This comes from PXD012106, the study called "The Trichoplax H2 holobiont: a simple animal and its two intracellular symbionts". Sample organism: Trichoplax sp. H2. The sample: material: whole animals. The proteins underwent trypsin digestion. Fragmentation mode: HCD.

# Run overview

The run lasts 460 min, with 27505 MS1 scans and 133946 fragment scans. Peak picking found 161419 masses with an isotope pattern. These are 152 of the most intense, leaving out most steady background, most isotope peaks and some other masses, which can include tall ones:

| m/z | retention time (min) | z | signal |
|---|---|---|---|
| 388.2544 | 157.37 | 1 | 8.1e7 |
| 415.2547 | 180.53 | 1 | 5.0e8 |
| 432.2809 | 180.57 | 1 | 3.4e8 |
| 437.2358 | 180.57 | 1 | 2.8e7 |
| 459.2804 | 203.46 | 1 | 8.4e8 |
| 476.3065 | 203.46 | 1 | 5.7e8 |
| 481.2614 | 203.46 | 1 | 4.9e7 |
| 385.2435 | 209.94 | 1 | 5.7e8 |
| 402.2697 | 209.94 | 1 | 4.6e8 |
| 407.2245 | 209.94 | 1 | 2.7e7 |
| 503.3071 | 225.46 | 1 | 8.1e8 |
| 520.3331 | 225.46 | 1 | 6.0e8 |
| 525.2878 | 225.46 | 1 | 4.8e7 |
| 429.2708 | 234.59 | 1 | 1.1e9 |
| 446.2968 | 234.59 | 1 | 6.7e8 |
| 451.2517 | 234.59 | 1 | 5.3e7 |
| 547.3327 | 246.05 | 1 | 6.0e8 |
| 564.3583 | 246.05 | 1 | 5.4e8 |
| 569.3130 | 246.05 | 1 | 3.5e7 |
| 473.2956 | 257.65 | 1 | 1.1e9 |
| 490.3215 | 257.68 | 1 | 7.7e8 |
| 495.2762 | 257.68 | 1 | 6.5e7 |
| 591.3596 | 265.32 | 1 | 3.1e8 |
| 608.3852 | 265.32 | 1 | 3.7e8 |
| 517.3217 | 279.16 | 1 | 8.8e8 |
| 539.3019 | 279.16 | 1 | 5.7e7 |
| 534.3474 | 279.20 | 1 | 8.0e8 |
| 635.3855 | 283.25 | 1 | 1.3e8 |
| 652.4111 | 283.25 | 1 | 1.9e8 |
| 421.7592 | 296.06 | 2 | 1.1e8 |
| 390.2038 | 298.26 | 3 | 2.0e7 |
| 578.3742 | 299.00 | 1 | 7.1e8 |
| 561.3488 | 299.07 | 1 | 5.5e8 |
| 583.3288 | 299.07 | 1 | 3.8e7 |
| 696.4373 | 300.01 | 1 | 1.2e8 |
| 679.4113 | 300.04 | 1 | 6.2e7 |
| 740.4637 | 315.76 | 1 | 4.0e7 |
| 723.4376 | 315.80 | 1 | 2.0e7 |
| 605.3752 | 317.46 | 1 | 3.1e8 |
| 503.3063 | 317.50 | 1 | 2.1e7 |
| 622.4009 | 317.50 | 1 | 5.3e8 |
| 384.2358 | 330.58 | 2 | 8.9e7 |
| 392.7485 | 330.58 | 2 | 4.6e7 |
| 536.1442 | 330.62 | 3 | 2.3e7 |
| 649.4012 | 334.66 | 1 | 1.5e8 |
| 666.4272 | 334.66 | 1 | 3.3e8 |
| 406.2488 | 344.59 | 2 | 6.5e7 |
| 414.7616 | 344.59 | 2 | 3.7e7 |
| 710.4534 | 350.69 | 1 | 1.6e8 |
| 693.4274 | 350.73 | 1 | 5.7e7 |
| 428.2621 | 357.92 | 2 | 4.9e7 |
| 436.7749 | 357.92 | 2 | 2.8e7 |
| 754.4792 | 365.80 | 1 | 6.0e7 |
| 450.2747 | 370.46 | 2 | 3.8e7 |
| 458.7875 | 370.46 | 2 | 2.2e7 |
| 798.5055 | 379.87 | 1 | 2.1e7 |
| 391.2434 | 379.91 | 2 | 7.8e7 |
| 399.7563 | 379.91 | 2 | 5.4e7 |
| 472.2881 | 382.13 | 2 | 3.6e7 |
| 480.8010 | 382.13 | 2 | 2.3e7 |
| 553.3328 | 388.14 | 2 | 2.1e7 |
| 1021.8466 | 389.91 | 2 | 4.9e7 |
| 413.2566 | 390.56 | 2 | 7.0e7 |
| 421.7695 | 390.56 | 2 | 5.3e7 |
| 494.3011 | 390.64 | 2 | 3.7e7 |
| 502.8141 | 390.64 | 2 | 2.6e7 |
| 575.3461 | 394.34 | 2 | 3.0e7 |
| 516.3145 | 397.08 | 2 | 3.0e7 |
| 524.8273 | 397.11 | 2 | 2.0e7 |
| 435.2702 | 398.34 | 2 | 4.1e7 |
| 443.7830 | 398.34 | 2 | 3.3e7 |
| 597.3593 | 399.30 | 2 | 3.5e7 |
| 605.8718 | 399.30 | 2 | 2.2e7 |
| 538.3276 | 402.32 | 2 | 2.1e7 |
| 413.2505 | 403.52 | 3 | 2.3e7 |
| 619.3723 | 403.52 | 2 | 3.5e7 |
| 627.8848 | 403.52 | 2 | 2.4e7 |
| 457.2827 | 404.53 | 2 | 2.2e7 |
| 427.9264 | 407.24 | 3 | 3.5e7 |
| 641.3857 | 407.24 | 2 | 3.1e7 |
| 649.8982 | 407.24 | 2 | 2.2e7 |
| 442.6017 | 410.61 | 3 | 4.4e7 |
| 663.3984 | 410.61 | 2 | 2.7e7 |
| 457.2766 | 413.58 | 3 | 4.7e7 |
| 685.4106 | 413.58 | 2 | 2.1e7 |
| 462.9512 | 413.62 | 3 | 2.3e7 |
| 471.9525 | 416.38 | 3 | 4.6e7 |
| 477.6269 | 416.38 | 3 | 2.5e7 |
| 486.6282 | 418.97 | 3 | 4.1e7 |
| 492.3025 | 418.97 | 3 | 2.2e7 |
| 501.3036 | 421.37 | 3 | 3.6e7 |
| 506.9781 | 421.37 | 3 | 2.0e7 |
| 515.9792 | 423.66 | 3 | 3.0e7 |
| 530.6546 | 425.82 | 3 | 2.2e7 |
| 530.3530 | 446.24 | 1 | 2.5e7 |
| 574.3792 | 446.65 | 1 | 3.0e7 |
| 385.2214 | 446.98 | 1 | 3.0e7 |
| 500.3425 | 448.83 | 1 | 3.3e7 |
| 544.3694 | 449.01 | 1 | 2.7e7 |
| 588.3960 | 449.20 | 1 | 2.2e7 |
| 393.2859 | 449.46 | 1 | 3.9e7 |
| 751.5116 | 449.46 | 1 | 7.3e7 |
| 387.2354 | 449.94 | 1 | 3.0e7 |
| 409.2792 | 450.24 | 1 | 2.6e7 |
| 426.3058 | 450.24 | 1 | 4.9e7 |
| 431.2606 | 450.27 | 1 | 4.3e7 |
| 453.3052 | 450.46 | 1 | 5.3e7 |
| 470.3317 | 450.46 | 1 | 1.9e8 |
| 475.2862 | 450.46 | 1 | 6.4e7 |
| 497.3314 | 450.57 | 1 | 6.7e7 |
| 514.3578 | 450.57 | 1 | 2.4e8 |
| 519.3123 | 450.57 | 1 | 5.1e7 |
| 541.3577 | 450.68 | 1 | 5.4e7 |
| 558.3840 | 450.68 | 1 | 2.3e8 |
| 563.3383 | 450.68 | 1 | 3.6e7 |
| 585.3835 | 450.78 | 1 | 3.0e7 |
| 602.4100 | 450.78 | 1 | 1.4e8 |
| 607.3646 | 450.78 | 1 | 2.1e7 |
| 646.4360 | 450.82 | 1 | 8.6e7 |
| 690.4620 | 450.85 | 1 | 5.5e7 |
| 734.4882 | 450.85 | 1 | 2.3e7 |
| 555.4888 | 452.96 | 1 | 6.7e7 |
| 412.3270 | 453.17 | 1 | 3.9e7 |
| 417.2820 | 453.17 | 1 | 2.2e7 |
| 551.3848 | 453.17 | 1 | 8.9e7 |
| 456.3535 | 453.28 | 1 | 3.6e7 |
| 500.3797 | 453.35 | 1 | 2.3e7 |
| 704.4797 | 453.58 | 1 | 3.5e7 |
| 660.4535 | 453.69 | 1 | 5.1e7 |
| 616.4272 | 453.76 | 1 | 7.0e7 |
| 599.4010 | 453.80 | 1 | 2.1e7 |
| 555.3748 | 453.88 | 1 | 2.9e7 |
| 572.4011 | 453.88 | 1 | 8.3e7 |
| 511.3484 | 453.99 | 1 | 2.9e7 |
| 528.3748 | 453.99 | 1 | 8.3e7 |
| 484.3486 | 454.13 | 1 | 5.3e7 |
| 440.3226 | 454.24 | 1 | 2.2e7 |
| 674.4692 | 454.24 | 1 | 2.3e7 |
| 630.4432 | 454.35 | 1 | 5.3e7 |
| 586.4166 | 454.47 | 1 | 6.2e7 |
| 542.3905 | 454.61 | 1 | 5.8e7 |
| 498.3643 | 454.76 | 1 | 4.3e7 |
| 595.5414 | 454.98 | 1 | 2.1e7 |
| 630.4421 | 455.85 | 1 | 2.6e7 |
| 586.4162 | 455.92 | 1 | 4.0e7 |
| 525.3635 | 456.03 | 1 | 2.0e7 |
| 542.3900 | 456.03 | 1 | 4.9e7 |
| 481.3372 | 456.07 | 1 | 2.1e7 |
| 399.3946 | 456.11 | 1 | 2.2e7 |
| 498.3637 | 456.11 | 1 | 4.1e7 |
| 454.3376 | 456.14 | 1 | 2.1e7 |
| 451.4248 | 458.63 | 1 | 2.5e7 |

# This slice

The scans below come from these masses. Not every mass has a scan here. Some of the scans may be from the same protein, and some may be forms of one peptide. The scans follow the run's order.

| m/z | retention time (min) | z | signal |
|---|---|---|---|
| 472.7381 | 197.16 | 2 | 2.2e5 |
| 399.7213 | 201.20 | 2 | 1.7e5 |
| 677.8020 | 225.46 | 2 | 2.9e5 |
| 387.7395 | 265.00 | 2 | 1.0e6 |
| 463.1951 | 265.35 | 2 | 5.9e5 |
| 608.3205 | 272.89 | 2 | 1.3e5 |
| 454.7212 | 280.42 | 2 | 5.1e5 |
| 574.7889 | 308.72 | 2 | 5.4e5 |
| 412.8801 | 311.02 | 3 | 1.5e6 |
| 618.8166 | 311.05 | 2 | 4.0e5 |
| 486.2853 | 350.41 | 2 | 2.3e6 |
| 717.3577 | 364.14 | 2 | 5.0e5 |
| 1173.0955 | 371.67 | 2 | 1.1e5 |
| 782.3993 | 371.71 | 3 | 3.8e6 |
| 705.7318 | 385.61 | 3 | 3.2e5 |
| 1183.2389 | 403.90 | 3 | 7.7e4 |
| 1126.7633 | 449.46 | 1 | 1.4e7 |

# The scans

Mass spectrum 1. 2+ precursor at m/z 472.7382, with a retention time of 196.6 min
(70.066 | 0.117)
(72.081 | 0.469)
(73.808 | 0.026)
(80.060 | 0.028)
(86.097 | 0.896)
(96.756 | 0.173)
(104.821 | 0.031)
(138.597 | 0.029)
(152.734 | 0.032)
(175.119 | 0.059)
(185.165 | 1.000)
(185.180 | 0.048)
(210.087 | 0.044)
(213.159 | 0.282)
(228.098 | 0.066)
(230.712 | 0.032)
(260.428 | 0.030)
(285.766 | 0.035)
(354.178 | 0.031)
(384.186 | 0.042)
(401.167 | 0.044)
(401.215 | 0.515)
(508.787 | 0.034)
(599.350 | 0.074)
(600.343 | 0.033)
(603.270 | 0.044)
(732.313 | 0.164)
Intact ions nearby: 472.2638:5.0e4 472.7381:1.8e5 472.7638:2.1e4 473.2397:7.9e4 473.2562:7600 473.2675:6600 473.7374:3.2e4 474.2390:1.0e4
Putative peptide: LVESDPER
Posterior probability: 99%
From: MAGUK p55 subfamily member 2 (TRIADDRAFT_63748, B3RRY4, Trichoplax adhaerens)
Peak assignments: {"185.165": "a(2)", "86.097": "L/I immonium", "401.215": "y(3)", "72.081": "V immonium", "213.159": "b(2)", "732.313": "y(6)", "70.066": "P immonium", "175.119": "y(1)", "603.270": "y(5)", "384.186": "y(3)-17"}

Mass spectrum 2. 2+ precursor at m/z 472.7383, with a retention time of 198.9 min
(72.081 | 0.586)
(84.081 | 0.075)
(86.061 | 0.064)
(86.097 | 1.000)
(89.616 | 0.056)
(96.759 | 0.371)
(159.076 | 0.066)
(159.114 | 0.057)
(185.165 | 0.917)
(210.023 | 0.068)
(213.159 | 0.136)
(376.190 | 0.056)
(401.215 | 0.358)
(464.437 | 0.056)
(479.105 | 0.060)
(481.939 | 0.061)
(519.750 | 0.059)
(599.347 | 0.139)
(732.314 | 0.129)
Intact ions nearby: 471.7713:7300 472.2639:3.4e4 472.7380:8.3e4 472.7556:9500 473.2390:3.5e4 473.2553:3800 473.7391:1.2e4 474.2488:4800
Same precursor as scan 1, but 2 min later. Shared peaks include scan 1's b(2), y(3) and y(6).
Putative peptide: LVESDPER
Posterior probability: 90%
From: MAGUK p55 subfamily member 2 (TRIADDRAFT_63748, B3RRY4, Trichoplax adhaerens)
Peak assignments: {"86.097": "L/I immonium", "185.165": "a(2)", "72.081": "V immonium", "401.215": "y(3)", "213.159": "b(2)", "732.314": "y(6)"}

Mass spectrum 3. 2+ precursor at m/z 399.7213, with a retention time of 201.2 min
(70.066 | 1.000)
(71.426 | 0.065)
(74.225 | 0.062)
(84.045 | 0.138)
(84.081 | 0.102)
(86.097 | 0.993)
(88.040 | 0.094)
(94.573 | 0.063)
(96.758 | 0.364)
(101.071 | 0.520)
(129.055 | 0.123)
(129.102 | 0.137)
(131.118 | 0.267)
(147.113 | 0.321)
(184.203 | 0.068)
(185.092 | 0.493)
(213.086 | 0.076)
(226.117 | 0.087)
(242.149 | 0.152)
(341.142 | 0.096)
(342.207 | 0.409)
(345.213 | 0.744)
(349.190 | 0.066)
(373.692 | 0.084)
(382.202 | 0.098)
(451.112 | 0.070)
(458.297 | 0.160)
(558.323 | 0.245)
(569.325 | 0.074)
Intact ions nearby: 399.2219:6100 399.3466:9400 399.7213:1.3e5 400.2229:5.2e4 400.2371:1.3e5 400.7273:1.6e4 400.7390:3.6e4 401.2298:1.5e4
Putative peptide: DPQIPTK
Posterior probability: 95%
From: MAGUK p55 subfamily member 2 (TRIADDRAFT_63748, B3RRY4, Trichoplax adhaerens)
Peak assignments: {"70.066": "P immonium", "86.097": "L/I immonium", "345.213": "y(3)", "101.071": "Q immonium", "185.092": "a(2)", "342.207": "y(6)^2", "147.113": "y(1)", "458.297": "y(4)", "242.149": "int(QI)", "84.045": "Q-17 immonium", "129.102": "y(1)-18", "84.081": "K-17 immonium", "341.142": "b(3)", "88.040": "a(1)", "226.117": "int(PQ)", "213.086": "b(2)", "569.325": "y(5)-17"}

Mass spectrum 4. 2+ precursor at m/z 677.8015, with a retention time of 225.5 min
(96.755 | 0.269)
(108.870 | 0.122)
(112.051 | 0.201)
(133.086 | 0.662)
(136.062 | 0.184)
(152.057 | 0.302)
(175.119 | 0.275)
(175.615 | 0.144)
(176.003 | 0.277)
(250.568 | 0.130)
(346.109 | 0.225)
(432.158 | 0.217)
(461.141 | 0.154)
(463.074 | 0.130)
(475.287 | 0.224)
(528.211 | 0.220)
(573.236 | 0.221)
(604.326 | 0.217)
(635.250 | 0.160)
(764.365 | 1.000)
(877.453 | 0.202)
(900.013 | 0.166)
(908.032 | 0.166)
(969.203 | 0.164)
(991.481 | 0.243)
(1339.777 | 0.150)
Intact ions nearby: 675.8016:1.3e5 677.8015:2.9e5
Putative peptide: ESM(+15.99)NIC(+57.02)ETNLK
Posterior probability: 99%
From: MAGUK p55 subfamily member 2 (TRIADDRAFT_63748, B3RRY4, Trichoplax adhaerens)
Peak assignments: {"764.365": "y(6)", "991.481": "y(8)", "346.109": "b(3)-18", "475.287": "y(4)", "573.236": "b(5)-18", "604.326": "y(5)", "877.453": "y(7)", "461.141": "b(4)-17"}

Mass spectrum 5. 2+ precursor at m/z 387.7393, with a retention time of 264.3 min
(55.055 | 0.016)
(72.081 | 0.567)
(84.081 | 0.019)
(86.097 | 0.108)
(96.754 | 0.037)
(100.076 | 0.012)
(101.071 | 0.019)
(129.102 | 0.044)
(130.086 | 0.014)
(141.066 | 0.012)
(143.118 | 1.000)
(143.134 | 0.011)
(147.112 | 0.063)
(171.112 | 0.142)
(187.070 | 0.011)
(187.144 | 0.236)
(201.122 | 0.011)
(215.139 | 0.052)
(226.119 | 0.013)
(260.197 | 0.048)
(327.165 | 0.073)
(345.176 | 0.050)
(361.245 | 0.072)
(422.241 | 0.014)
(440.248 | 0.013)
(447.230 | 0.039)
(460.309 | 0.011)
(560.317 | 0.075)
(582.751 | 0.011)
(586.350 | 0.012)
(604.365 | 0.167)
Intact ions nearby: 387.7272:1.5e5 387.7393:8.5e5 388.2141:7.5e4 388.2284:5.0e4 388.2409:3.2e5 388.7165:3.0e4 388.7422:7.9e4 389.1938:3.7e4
Putative peptide: AVGSVTLK
Posterior probability: 98%
From: MAGUK p55 subfamily member 2 (TRIADDRAFT_63748, B3RRY4, Trichoplax adhaerens)
Peak assignments: {"143.118": "a(2)", "72.081": "V immonium", "187.144": "int(TL-28)", "604.365": "y(6)", "171.112": "b(2)", "86.097": "L/I immonium", "361.245": "y(3)", "147.112": "y(1)", "215.139": "int(TL)", "345.176": "int(GSVT)", "260.197": "y(2)", "129.102": "y(1)-18", "84.081": "K-17 immonium", "130.086": "y(1)-17", "586.350": "y(6)-18", "201.122": "int(VT)", "460.309": "y(4)"}

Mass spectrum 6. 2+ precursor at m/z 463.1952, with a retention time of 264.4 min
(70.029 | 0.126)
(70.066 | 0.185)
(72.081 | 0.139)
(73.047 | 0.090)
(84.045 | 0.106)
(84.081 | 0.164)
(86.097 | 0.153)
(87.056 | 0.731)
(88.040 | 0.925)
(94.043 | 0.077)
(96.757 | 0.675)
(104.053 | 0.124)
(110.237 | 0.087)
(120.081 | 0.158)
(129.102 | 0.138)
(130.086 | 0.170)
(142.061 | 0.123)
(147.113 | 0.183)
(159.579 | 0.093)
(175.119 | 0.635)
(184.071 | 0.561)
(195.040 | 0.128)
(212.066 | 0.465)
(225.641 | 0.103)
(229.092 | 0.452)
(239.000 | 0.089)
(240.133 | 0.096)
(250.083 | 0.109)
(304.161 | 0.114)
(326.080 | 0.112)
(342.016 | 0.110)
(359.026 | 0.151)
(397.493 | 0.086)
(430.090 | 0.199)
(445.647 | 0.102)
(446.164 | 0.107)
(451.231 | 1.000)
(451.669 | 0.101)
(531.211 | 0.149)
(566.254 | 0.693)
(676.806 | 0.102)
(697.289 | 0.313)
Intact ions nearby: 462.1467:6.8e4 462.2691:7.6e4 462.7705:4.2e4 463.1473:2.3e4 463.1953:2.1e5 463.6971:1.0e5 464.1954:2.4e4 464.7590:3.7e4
Putative peptide: NNMDFER
Posterior probability: 99%
From: MAGUK p55 subfamily member 2 (TRIADDRAFT_63748, B3RRY4, Trichoplax adhaerens)
Peak assignments: {"451.231": "y(3)", "88.040": "D immonium", "87.056": "a(1)", "566.254": "y(4)", "175.119": "y(1)", "212.066": "b(2)-17", "229.092": "b(2)", "697.289": "y(5)", "120.081": "F immonium", "104.053": "M immonium", "304.161": "y(2)", "84.045": "E-18 immonium"}

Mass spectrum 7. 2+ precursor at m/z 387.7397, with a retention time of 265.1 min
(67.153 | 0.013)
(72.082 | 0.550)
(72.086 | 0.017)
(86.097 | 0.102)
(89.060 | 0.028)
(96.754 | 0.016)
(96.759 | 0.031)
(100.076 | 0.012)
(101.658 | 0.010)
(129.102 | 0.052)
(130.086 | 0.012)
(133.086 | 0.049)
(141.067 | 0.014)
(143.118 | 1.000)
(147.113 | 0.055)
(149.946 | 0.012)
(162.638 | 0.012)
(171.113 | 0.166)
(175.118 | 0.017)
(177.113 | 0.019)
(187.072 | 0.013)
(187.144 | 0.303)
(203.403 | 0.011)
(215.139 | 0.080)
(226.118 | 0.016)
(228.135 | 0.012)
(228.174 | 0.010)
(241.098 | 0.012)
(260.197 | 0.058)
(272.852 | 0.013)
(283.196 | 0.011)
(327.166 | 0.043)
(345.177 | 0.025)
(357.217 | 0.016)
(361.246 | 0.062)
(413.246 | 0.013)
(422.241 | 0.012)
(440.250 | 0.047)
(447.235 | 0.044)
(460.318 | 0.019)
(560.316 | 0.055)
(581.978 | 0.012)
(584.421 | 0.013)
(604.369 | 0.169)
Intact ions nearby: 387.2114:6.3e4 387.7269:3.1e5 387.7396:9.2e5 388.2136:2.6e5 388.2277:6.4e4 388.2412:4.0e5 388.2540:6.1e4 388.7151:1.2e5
The same precursor as scan 5. The peaks in common include that scan's b(2), y(1), y(2), y(3), y(4) and y(6).
Putative peptide: AVGSVTLK
Posterior probability: 99%
From: MAGUK p55 subfamily member 2 (TRIADDRAFT_63748, B3RRY4, Trichoplax adhaerens)
Peak assignments: {"143.118": "a(2)", "72.082": "V immonium", "187.144": "int(TL-28)", "604.369": "y(6)", "171.113": "b(2)", "86.097": "L/I immonium", "215.139": "int(TL)", "361.246": "y(3)", "260.197": "y(2)", "147.113": "y(1)", "129.102": "y(1)-18", "345.177": "int(GSVT)", "460.318": "y(4)", "130.086": "y(1)-17", "228.135": "b(3)"}

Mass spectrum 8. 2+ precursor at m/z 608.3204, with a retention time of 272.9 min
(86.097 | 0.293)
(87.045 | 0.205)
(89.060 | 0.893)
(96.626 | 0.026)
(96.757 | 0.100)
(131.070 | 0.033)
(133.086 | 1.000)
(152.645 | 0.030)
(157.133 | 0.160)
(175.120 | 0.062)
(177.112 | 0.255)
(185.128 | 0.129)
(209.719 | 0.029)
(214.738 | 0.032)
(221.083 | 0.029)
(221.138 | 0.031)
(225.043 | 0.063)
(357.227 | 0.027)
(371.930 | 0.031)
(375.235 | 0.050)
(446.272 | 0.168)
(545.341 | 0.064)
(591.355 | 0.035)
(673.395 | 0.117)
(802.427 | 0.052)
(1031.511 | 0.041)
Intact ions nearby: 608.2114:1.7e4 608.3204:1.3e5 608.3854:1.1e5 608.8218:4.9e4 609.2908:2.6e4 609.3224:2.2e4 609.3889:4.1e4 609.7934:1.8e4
Putative peptide: LADNEQVASLR
Posterior probability: 99%
From: MAGUK p55 subfamily member 2 (TRIADDRAFT_63748, B3RRY4, Trichoplax adhaerens)
Peak assignments: {"86.097": "L/I immonium", "446.272": "y(4)", "157.133": "a(2)", "185.128": "b(2)", "673.395": "y(6)", "545.341": "y(5)", "175.120": "y(1)", "375.235": "y(3)", "1031.511": "y(9)", "357.227": "y(3)-18"}

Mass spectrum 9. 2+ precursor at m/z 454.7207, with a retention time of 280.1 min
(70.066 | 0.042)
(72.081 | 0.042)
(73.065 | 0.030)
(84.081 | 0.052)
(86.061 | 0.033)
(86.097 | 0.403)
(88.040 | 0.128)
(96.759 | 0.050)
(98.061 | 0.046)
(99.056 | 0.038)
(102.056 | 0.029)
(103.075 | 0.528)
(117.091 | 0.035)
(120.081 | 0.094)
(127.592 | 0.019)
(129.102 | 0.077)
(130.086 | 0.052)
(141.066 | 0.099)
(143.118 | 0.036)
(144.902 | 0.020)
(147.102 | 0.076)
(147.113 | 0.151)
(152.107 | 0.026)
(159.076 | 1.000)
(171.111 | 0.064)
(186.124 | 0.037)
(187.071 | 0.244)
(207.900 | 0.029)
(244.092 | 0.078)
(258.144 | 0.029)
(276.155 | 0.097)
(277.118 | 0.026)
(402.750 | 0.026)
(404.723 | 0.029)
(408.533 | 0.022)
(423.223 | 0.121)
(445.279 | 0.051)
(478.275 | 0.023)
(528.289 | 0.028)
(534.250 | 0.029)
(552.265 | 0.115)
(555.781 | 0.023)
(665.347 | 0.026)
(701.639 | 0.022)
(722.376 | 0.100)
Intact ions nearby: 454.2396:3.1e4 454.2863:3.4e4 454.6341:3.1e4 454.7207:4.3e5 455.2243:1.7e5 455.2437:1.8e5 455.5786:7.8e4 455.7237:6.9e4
Putative peptide: DAGLEFEK
Posterior probability: 99%
From: MAGUK p55 subfamily member 2 (TRIADDRAFT_63748, B3RRY4, Trichoplax adhaerens)
Peak assignments: {"159.076": "a(2)", "86.097": "L/I immonium", "187.071": "b(2)", "147.113": "y(1)", "88.040": "a(1)", "423.223": "y(3)", "552.265": "y(4)", "722.376": "y(6)", "276.155": "y(2)", "120.081": "F immonium", "244.092": "b(3)", "129.102": "y(1)-18", "171.111": "int(GL)", "84.081": "K-17 immonium", "130.086": "y(1)-17", "143.118": "int(GL-28)", "102.056": "E immonium", "534.250": "y(4)-18", "258.144": "y(2)-18", "277.118": "int(EF)", "665.347": "y(5)"}

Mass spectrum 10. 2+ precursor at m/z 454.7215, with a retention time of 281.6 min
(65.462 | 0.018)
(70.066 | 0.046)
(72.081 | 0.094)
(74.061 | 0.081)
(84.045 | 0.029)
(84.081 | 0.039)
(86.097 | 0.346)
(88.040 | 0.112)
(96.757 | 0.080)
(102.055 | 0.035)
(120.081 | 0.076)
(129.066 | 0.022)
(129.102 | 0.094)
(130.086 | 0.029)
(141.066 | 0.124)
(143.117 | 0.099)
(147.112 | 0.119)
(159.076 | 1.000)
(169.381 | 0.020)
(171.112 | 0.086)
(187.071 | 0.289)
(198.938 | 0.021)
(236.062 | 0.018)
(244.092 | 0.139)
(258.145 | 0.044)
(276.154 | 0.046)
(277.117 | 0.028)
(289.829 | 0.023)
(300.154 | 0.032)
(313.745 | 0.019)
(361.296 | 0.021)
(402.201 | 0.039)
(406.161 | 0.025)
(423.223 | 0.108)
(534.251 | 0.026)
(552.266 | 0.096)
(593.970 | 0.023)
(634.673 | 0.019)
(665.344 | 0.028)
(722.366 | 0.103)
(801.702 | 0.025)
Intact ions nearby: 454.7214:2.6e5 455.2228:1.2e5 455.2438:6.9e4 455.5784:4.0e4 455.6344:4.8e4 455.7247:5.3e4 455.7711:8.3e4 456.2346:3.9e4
Same precursor as scan 9, but 2 min later. The peaks in common include scan 9's b(2), b(3), y(1), y(2), y(3), y(4), y(5) and y(6).
Putative peptide: DAGLEFEK
Posterior probability: 99%
From: MAGUK p55 subfamily member 2 (TRIADDRAFT_63748, B3RRY4, Trichoplax adhaerens)
Peak assignments: {"159.076": "a(2)", "86.097": "L/I immonium", "187.071": "b(2)", "244.092": "b(3)", "147.112": "y(1)", "88.040": "a(1)", "423.223": "y(3)", "722.366": "y(6)", "143.117": "int(GL-28)", "552.266": "y(4)", "129.102": "y(1)-18", "171.112": "int(GL)", "120.081": "F immonium", "276.154": "y(2)", "258.145": "y(2)-18", "84.081": "K-17 immonium", "102.055": "E immonium", "300.154": "int(GLE)", "130.086": "y(1)-17", "84.045": "E-18 immonium", "277.117": "int(EF)", "665.344": "y(5)", "534.251": "y(4)-18", "406.161": "int(EFE)", "129.066": "int(AG)"}

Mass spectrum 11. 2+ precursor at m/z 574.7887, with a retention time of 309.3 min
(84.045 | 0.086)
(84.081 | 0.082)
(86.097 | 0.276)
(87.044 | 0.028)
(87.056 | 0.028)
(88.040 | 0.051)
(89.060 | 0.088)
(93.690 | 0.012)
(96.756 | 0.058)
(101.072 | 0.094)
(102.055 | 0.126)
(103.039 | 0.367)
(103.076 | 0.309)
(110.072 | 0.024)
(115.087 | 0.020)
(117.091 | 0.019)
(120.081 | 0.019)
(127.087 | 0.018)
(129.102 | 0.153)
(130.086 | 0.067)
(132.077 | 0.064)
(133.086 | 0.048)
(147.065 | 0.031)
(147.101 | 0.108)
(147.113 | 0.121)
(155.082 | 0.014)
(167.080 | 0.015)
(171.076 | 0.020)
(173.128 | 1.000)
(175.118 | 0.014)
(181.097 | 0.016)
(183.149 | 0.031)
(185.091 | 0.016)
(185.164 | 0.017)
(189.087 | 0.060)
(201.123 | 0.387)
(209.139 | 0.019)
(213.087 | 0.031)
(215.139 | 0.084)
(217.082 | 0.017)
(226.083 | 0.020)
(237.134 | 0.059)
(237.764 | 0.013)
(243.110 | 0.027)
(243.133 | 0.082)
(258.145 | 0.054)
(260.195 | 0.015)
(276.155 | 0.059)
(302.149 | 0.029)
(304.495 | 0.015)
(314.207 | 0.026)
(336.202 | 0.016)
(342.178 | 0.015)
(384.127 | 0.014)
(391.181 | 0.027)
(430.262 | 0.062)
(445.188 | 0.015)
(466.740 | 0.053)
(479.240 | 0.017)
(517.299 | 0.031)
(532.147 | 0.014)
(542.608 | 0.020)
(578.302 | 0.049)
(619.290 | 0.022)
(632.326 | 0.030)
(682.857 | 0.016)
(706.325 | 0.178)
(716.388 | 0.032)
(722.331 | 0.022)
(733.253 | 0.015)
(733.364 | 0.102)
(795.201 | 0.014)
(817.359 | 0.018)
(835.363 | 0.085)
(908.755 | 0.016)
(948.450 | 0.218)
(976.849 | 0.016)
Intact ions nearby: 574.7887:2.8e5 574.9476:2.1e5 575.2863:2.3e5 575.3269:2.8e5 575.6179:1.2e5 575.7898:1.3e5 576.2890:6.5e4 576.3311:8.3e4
Putative peptide: TVLESLDDEK
Posterior probability: 99%
From: MAGUK p55 subfamily member 2 (TRIADDRAFT_63748, B3RRY4, Trichoplax adhaerens)
Peak assignments: {"173.128": "a(2)", "201.123": "b(2)", "86.097": "L/I immonium", "948.450": "y(8)", "706.325": "y(6)", "129.102": "y(1)-18", "102.055": "E immonium", "147.113": "y(1)", "84.045": "E-18 immonium", "835.363": "y(7)", "215.139": "int(LE-28)", "243.133": "int(LE)", "84.081": "K-17 immonium", "130.086": "y(1)-17", "189.087": "int(ES-28)", "276.155": "y(2)", "258.145": "y(2)-18", "88.040": "D immonium", "391.181": "y(3)", "314.207": "b(3)", "619.290": "y(5)", "817.359": "y(7)-18", "217.082": "int(ES)"}
Probably co-isolated: NQVHVPDAETDSPSVK (3+), giving b(2) 243.110, b(3) 342.178, y(4) 430.262, y(5) 517.299, b(5) 578.302, y(6) 632.326

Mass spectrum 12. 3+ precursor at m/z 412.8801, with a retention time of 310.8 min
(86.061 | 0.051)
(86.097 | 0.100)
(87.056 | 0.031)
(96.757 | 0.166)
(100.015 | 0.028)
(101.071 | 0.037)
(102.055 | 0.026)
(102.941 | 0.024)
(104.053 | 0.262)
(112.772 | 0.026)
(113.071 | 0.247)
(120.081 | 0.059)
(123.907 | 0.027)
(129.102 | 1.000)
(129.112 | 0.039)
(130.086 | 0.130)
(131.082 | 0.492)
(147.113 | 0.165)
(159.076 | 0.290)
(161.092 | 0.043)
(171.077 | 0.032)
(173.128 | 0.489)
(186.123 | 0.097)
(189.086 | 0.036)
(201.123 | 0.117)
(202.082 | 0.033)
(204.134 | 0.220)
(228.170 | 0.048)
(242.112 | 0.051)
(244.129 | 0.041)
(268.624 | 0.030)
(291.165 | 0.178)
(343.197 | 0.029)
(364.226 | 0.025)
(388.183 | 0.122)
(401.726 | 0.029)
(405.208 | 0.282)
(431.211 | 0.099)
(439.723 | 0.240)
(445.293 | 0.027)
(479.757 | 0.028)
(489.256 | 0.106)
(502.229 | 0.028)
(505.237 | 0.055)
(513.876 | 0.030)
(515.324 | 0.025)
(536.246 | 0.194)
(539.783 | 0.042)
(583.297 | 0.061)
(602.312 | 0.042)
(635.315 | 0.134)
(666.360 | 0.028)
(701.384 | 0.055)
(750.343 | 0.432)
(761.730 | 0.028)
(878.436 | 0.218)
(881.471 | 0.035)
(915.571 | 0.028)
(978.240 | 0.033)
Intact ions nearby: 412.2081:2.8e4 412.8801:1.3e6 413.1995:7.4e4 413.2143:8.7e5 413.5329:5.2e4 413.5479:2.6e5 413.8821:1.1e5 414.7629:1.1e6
Putative peptide: ASTVKDVMNSGK
Posterior probability: 99%
From: MAGUK p55 subfamily member 2 (TRIADDRAFT_63748, B3RRY4, Trichoplax adhaerens)
Peak assignments: {"129.102": "y(1)-18", "131.082": "a(2)", "173.128": "int(TV-28)", "750.343": "y(7)", "159.076": "b(2)", "405.208": "y(4)", "104.053": "M immonium", "439.723": "y(8)^2", "204.134": "y(2)", "878.436": "y(8)", "536.246": "y(5)", "291.165": "y(3)", "147.113": "y(1)", "635.315": "y(6)", "130.086": "y(1)-17", "388.183": "y(4)-17", "201.123": "int(TV)", "489.256": "y(9)^2", "431.211": "y(8)-17^2", "186.123": "y(2)-18", "583.297": "y(11)^2", "701.384": "b(7)", "242.112": "b(3)-18", "228.170": "int(VK)", "161.092": "int(ST-28)", "602.312": "b(6)", "539.783": "y(10)^2", "244.129": "int(KD)", "189.086": "int(ST)", "202.082": "int(NS)", "171.077": "int(ST-18)", "87.056": "N immonium", "268.624": "y(5)^2", "343.197": "int(VKD)"}

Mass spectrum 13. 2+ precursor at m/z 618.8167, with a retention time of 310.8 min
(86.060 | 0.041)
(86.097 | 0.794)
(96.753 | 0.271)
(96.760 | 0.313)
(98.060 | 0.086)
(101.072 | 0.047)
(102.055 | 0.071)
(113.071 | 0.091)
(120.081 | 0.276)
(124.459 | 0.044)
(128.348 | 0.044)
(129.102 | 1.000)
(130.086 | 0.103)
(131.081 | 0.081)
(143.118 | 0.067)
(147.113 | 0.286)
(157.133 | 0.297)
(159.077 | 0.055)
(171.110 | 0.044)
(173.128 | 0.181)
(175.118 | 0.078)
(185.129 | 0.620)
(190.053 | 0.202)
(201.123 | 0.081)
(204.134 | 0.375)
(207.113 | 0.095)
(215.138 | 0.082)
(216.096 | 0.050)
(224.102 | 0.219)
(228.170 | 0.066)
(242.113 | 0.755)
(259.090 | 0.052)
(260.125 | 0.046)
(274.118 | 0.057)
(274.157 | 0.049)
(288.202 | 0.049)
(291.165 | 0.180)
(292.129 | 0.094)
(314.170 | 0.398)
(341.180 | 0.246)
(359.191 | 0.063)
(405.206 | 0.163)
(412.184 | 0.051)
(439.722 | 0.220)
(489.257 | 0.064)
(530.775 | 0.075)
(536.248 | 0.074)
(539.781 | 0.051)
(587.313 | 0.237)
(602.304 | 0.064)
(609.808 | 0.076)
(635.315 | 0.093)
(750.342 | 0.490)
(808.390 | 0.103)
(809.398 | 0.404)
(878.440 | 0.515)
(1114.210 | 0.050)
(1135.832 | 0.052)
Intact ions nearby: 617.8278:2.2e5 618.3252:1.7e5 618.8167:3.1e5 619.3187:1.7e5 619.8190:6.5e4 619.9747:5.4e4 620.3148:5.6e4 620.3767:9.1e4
Same neutral mass as scan 12, at another charge and at about the same time. The peaks in common include scan 12's y(4), y(5), y(6), y(7), y(8), y(8)^2, y(9)^2 and y(10)^2.
Putative peptide: ASTVKDVMNSGK
Posterior probability: 99%
From: MAGUK p55 subfamily member 2 (TRIADDRAFT_63748, B3RRY4, Trichoplax adhaerens)
Peak assignments: {"129.102": "y(1)-18", "242.113": "b(3)-18", "878.440": "y(8)", "750.342": "y(7)", "204.134": "y(2)", "147.113": "y(1)", "341.180": "b(4)-18", "439.722": "y(8)^2", "291.165": "y(3)", "405.206": "y(4)", "130.086": "y(1)-17", "635.315": "y(6)", "131.081": "a(2)", "609.808": "prec-18^2", "530.775": "y(10)-18^2", "536.248": "y(5)", "489.257": "y(9)^2", "602.304": "b(6)", "359.191": "b(4)", "159.077": "b(2)", "539.781": "y(10)^2", "260.125": "b(3)"}

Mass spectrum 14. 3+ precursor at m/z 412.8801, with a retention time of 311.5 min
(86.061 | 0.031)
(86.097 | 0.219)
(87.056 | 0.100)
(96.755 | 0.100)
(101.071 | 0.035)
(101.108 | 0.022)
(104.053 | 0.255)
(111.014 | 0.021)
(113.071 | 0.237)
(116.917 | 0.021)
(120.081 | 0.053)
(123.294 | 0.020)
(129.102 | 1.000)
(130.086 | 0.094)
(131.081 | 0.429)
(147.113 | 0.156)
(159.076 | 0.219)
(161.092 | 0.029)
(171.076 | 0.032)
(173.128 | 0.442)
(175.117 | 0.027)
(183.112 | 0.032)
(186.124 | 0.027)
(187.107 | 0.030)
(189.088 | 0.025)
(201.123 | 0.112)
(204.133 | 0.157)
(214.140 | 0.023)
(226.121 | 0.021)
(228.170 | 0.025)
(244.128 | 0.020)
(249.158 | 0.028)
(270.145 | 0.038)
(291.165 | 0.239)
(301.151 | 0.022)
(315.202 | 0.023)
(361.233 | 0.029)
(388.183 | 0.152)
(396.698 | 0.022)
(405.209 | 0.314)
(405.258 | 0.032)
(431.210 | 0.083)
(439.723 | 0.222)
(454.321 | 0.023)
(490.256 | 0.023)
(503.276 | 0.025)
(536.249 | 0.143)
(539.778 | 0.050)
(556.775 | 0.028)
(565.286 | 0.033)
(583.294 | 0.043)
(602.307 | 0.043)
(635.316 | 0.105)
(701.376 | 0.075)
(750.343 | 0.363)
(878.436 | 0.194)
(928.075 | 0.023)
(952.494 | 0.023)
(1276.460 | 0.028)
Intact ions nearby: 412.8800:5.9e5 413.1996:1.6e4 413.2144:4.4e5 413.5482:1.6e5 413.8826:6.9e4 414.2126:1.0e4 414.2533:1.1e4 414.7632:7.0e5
Same precursor as scan 12. Recurring here: that scan's y(4), y(5), y(6), y(7), y(8), y(8)^2, y(10)^2 and y(11)^2.
Putative peptide: ASTVKDVMNSGK
Posterior probability: 99%
From: MAGUK p55 subfamily member 2 (TRIADDRAFT_63748, B3RRY4, Trichoplax adhaerens)
Peak assignments: {"129.102": "y(1)-18", "173.128": "int(TV-28)", "131.081": "a(2)", "750.343": "y(7)", "405.209": "y(4)", "104.053": "M immonium", "291.165": "y(3)", "439.723": "y(8)^2", "159.076": "b(2)", "878.436": "y(8)", "204.133": "y(2)", "147.113": "y(1)", "388.183": "y(4)-17", "536.249": "y(5)", "201.123": "int(TV)", "635.316": "y(6)", "87.056": "N immonium", "130.086": "y(1)-17", "431.210": "y(8)-17^2", "701.376": "b(7)", "539.778": "y(10)^2", "602.307": "b(6)", "583.294": "y(11)^2", "171.076": "int(ST-18)", "183.112": "int(TV-18)", "187.107": "y(2)-17", "161.092": "int(ST-28)", "186.124": "y(2)-18", "228.170": "int(VK)", "189.088": "int(ST)", "101.108": "K immonium", "244.128": "int(KD)"}

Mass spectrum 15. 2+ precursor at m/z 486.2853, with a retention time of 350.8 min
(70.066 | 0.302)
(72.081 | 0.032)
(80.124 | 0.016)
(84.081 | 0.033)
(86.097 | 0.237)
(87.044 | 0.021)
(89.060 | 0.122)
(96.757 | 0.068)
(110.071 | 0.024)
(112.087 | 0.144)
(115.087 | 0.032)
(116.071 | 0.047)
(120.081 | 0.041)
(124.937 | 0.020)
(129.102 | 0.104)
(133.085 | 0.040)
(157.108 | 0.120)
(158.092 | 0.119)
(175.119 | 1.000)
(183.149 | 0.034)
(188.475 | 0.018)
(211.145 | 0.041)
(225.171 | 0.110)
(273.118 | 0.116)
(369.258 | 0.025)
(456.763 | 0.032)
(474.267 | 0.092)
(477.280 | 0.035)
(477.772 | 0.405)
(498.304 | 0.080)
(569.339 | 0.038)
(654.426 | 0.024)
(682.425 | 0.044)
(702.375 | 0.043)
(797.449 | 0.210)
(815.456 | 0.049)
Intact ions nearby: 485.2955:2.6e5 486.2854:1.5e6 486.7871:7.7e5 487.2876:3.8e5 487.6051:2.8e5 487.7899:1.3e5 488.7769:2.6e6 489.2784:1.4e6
Putative peptide: RLVEALDR
Posterior probability: 99%
From: MAGUK p55 subfamily member 2 (TRIADDRAFT_63748, B3RRY4, Trichoplax adhaerens)
Peak assignments: {"175.119": "y(1)", "477.772": "prec-17^2", "86.097": "L/I immonium", "797.449": "b(7)", "112.087": "R-17 immonium", "157.108": "y(1)-18", "158.092": "y(1)-17", "273.118": "y(2)-17", "474.267": "y(4)", "498.304": "b(4)", "815.456": "y(7)", "682.425": "b(6)", "702.375": "y(6)", "569.339": "b(5)", "477.280": "prec-18^2", "72.081": "V immonium", "369.258": "b(3)", "654.426": "a(6)"}

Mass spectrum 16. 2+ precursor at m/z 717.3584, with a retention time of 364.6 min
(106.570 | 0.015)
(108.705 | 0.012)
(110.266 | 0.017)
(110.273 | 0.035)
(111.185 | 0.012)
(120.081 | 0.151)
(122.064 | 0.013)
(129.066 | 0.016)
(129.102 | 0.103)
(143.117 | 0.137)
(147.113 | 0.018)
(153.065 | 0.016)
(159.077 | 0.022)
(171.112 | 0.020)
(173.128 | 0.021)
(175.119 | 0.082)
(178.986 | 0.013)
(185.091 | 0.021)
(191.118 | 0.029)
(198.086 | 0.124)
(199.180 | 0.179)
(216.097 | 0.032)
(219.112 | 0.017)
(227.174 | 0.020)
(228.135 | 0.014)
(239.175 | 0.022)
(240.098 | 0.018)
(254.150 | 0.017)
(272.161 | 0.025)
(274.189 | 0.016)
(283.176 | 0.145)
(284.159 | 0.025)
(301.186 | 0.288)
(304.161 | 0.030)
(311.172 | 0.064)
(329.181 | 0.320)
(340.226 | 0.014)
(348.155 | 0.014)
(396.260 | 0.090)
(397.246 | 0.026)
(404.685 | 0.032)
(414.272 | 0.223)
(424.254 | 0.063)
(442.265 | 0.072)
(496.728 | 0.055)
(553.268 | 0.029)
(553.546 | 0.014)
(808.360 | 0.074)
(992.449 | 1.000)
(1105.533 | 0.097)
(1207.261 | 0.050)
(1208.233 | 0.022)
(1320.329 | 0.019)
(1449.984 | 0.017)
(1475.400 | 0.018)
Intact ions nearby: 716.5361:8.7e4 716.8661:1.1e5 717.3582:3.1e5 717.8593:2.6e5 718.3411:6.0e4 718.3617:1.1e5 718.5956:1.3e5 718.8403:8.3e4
Putative peptide: GTGIIPSPMFEER
Posterior probability: 99%
From: MAGUK p55 subfamily member 2 (TRIADDRAFT_63748, B3RRY4, Trichoplax adhaerens)
Peak assignments: {"992.449": "y(8)", "329.181": "b(4)", "301.186": "a(4)", "414.272": "a(5)", "199.180": "int(II-28)", "120.081": "F immonium", "143.117": "int(GI-28)", "198.086": "b(3)-18", "1105.533": "y(9)", "175.119": "y(1)", "808.360": "y(6)", "442.265": "b(5)", "311.172": "b(4)-18", "424.254": "b(5)-18", "496.728": "y(8)^2", "404.685": "y(6)^2", "216.097": "b(3)", "304.161": "y(2)", "553.268": "y(9)^2", "272.161": "int(TGI)", "159.077": "b(2)", "185.091": "int(PS)", "227.174": "int(II)", "171.112": "int(GI)", "254.150": "int(TGI-18)"}

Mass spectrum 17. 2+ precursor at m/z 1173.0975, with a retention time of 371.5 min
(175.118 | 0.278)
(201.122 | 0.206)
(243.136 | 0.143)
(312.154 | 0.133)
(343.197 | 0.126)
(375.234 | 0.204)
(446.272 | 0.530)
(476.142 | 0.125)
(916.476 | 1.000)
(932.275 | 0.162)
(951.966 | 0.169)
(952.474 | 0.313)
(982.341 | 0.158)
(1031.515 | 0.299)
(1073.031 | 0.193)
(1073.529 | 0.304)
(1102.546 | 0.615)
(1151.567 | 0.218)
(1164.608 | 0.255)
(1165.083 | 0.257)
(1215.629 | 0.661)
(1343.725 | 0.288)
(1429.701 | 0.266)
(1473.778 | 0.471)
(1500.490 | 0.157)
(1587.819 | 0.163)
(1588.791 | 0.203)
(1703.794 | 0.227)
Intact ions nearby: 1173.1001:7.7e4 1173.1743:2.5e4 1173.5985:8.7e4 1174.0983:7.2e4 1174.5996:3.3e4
Against scan 8, the neutral mass is about 1129.55 Da heavier. Recurring here: that scan's y(1), y(3), y(4) and y(9).
Putative peptide: TVLESLDDEKLADNEQVASLR
Posterior probability: 99%
From: MAGUK p55 subfamily member 2 (TRIADDRAFT_63748, B3RRY4, Trichoplax adhaerens)
Peak assignments: {"916.476": "y(8)", "1215.629": "y(11)", "1102.546": "y(10)", "446.272": "y(4)", "952.474": "y(17)^2 iso1", "1073.529": "y(19)^2 iso1", "1031.515": "y(9)", "1343.725": "y(12)", "175.118": "y(1)", "1429.701": "b(13)", "201.122": "b(2)", "375.234": "y(3)", "1073.031": "y(19)^2", "951.966": "y(17)^2"}

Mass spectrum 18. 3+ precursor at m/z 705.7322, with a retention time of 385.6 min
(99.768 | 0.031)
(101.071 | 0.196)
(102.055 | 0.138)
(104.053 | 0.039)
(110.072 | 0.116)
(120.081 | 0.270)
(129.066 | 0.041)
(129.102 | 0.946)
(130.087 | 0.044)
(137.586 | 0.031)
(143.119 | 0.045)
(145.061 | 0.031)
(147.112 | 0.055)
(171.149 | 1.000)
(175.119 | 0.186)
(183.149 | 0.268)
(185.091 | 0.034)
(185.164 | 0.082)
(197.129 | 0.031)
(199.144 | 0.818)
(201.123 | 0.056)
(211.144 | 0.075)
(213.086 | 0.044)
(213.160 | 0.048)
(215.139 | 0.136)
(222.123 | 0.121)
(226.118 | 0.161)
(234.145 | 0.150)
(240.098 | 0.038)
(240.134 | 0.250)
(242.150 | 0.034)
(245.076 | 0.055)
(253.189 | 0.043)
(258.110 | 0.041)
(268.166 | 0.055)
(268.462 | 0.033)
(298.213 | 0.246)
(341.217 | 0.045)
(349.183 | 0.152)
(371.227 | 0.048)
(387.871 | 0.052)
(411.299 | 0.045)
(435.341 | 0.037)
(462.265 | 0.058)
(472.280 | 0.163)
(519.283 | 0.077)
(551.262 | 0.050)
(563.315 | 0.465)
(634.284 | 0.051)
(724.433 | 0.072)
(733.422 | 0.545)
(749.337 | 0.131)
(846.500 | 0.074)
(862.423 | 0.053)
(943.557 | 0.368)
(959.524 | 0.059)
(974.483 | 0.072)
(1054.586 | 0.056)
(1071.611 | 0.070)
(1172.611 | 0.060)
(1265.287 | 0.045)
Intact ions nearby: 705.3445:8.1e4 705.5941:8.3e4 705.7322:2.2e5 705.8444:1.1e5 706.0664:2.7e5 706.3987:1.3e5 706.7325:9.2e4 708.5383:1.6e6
Putative peptide: VVVLQKFDDQPLGITISSR
Posterior probability: 99%
From: MAGUK p55 subfamily member 2 (TRIADDRAFT_63748, B3RRY4, Trichoplax adhaerens)
Peak assignments: {"171.149": "a(2)", "199.144": "b(2)", "733.422": "y(7)", "563.315": "y(5)", "943.557": "y(9)", "120.081": "F immonium", "183.149": "int(PL-28)", "298.213": "b(3)", "101.071": "Q immonium", "175.119": "y(1)", "472.280": "y(9)^2", "226.118": "int(QP)", "349.183": "y(3)", "215.139": "int(IT)", "185.164": "int(VL-28)", "211.144": "int(PL)", "846.500": "y(8)", "1071.611": "y(10)", "1172.611": "b(10)", "462.265": "y(4)", "201.123": "int(IS)", "1054.586": "y(10)-17", "268.166": "int(PLG)", "213.160": "int(VL)", "411.299": "b(4)", "341.217": "int(VLQ)", "242.150": "int(LQ)", "197.129": "int(IT-18)"}

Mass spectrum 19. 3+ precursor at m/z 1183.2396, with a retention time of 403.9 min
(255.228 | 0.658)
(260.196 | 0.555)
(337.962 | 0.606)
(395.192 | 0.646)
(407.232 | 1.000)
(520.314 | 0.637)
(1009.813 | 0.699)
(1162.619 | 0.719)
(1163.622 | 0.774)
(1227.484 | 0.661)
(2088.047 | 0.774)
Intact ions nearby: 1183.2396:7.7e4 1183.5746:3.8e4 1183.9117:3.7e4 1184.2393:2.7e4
Putative peptide: NNTETLQQVLSELEPDVEESETANELNIM(+15.99)LK at M+1
Posterior probability: 60%
From: MAGUK p55 subfamily member 2 (TRIADDRAFT_63748, B3RRY4, Trichoplax adhaerens), if the peptide is right
Peak assignments: {"407.232": "y(3)", "1163.622": "y(10) iso1", "1162.619": "y(10)", "520.314": "y(4)", "260.196": "y(2)"}

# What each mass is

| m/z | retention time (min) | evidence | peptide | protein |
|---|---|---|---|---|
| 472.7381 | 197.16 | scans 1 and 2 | LVESDPER | MAGUK p55 subfamily member 2 (B3RRY4) |
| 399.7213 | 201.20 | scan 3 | DPQIPTK | MAGUK p55 subfamily member 2 (B3RRY4) |
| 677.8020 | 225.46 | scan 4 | ESM(+15.99)NIC(+57.02)ETNLK | MAGUK p55 subfamily member 2 (B3RRY4) |
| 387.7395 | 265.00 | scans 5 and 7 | AVGSVTLK | MAGUK p55 subfamily member 2 (B3RRY4) |
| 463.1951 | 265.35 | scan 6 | NNMDFER | MAGUK p55 subfamily member 2 (B3RRY4) |
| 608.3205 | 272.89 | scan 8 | LADNEQVASLR | MAGUK p55 subfamily member 2 (B3RRY4) |
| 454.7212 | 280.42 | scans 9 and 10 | DAGLEFEK | MAGUK p55 subfamily member 2 (B3RRY4) |
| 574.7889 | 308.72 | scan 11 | TVLESLDDEK | MAGUK p55 subfamily member 2 (B3RRY4) |
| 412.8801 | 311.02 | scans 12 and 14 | ASTVKDVMNSGK | MAGUK p55 subfamily member 2 (B3RRY4) |
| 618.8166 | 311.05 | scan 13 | ASTVKDVMNSGK | MAGUK p55 subfamily member 2 (B3RRY4) |
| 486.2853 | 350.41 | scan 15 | RLVEALDR | MAGUK p55 subfamily member 2 (B3RRY4) |
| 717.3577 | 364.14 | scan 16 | GTGIIPSPMFEER | MAGUK p55 subfamily member 2 (B3RRY4) |
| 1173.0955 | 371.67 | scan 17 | TVLESLDDEKLADNEQVASLR | MAGUK p55 subfamily member 2 (B3RRY4) |
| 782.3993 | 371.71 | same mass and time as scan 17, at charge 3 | TVLESLDDEKLADNEQVASLR | MAGUK p55 subfamily member 2 (B3RRY4) |
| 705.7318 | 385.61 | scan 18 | VVVLQKFDDQPLGITISSR | MAGUK p55 subfamily member 2 (B3RRY4) |
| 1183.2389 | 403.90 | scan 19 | NNTETLQQVLSELEPDVEESETANELNIM(+15.99)LK at M+1 (uncertain) | MAGUK p55 subfamily member 2 (B3RRY4), if the peptide is right |
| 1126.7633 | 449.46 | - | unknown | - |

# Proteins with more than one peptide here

- Scans 1, 2, 3, 4, 5, 6, 7, 8, 9, 10, 11, 12, 13, 14, 15, 16, 17 and 18: 13 peptides of MAGUK p55 subfamily member 2 (TRIADDRAFT_63748, B3RRY4, Trichoplax adhaerens). These scans cover residues 35-55, 120-127, 154-172, 220-227, 234-244, 254-268, 292-304, 340-346, 383-390 and 444-455 of its 557 residues. Scan 19 may belong here too.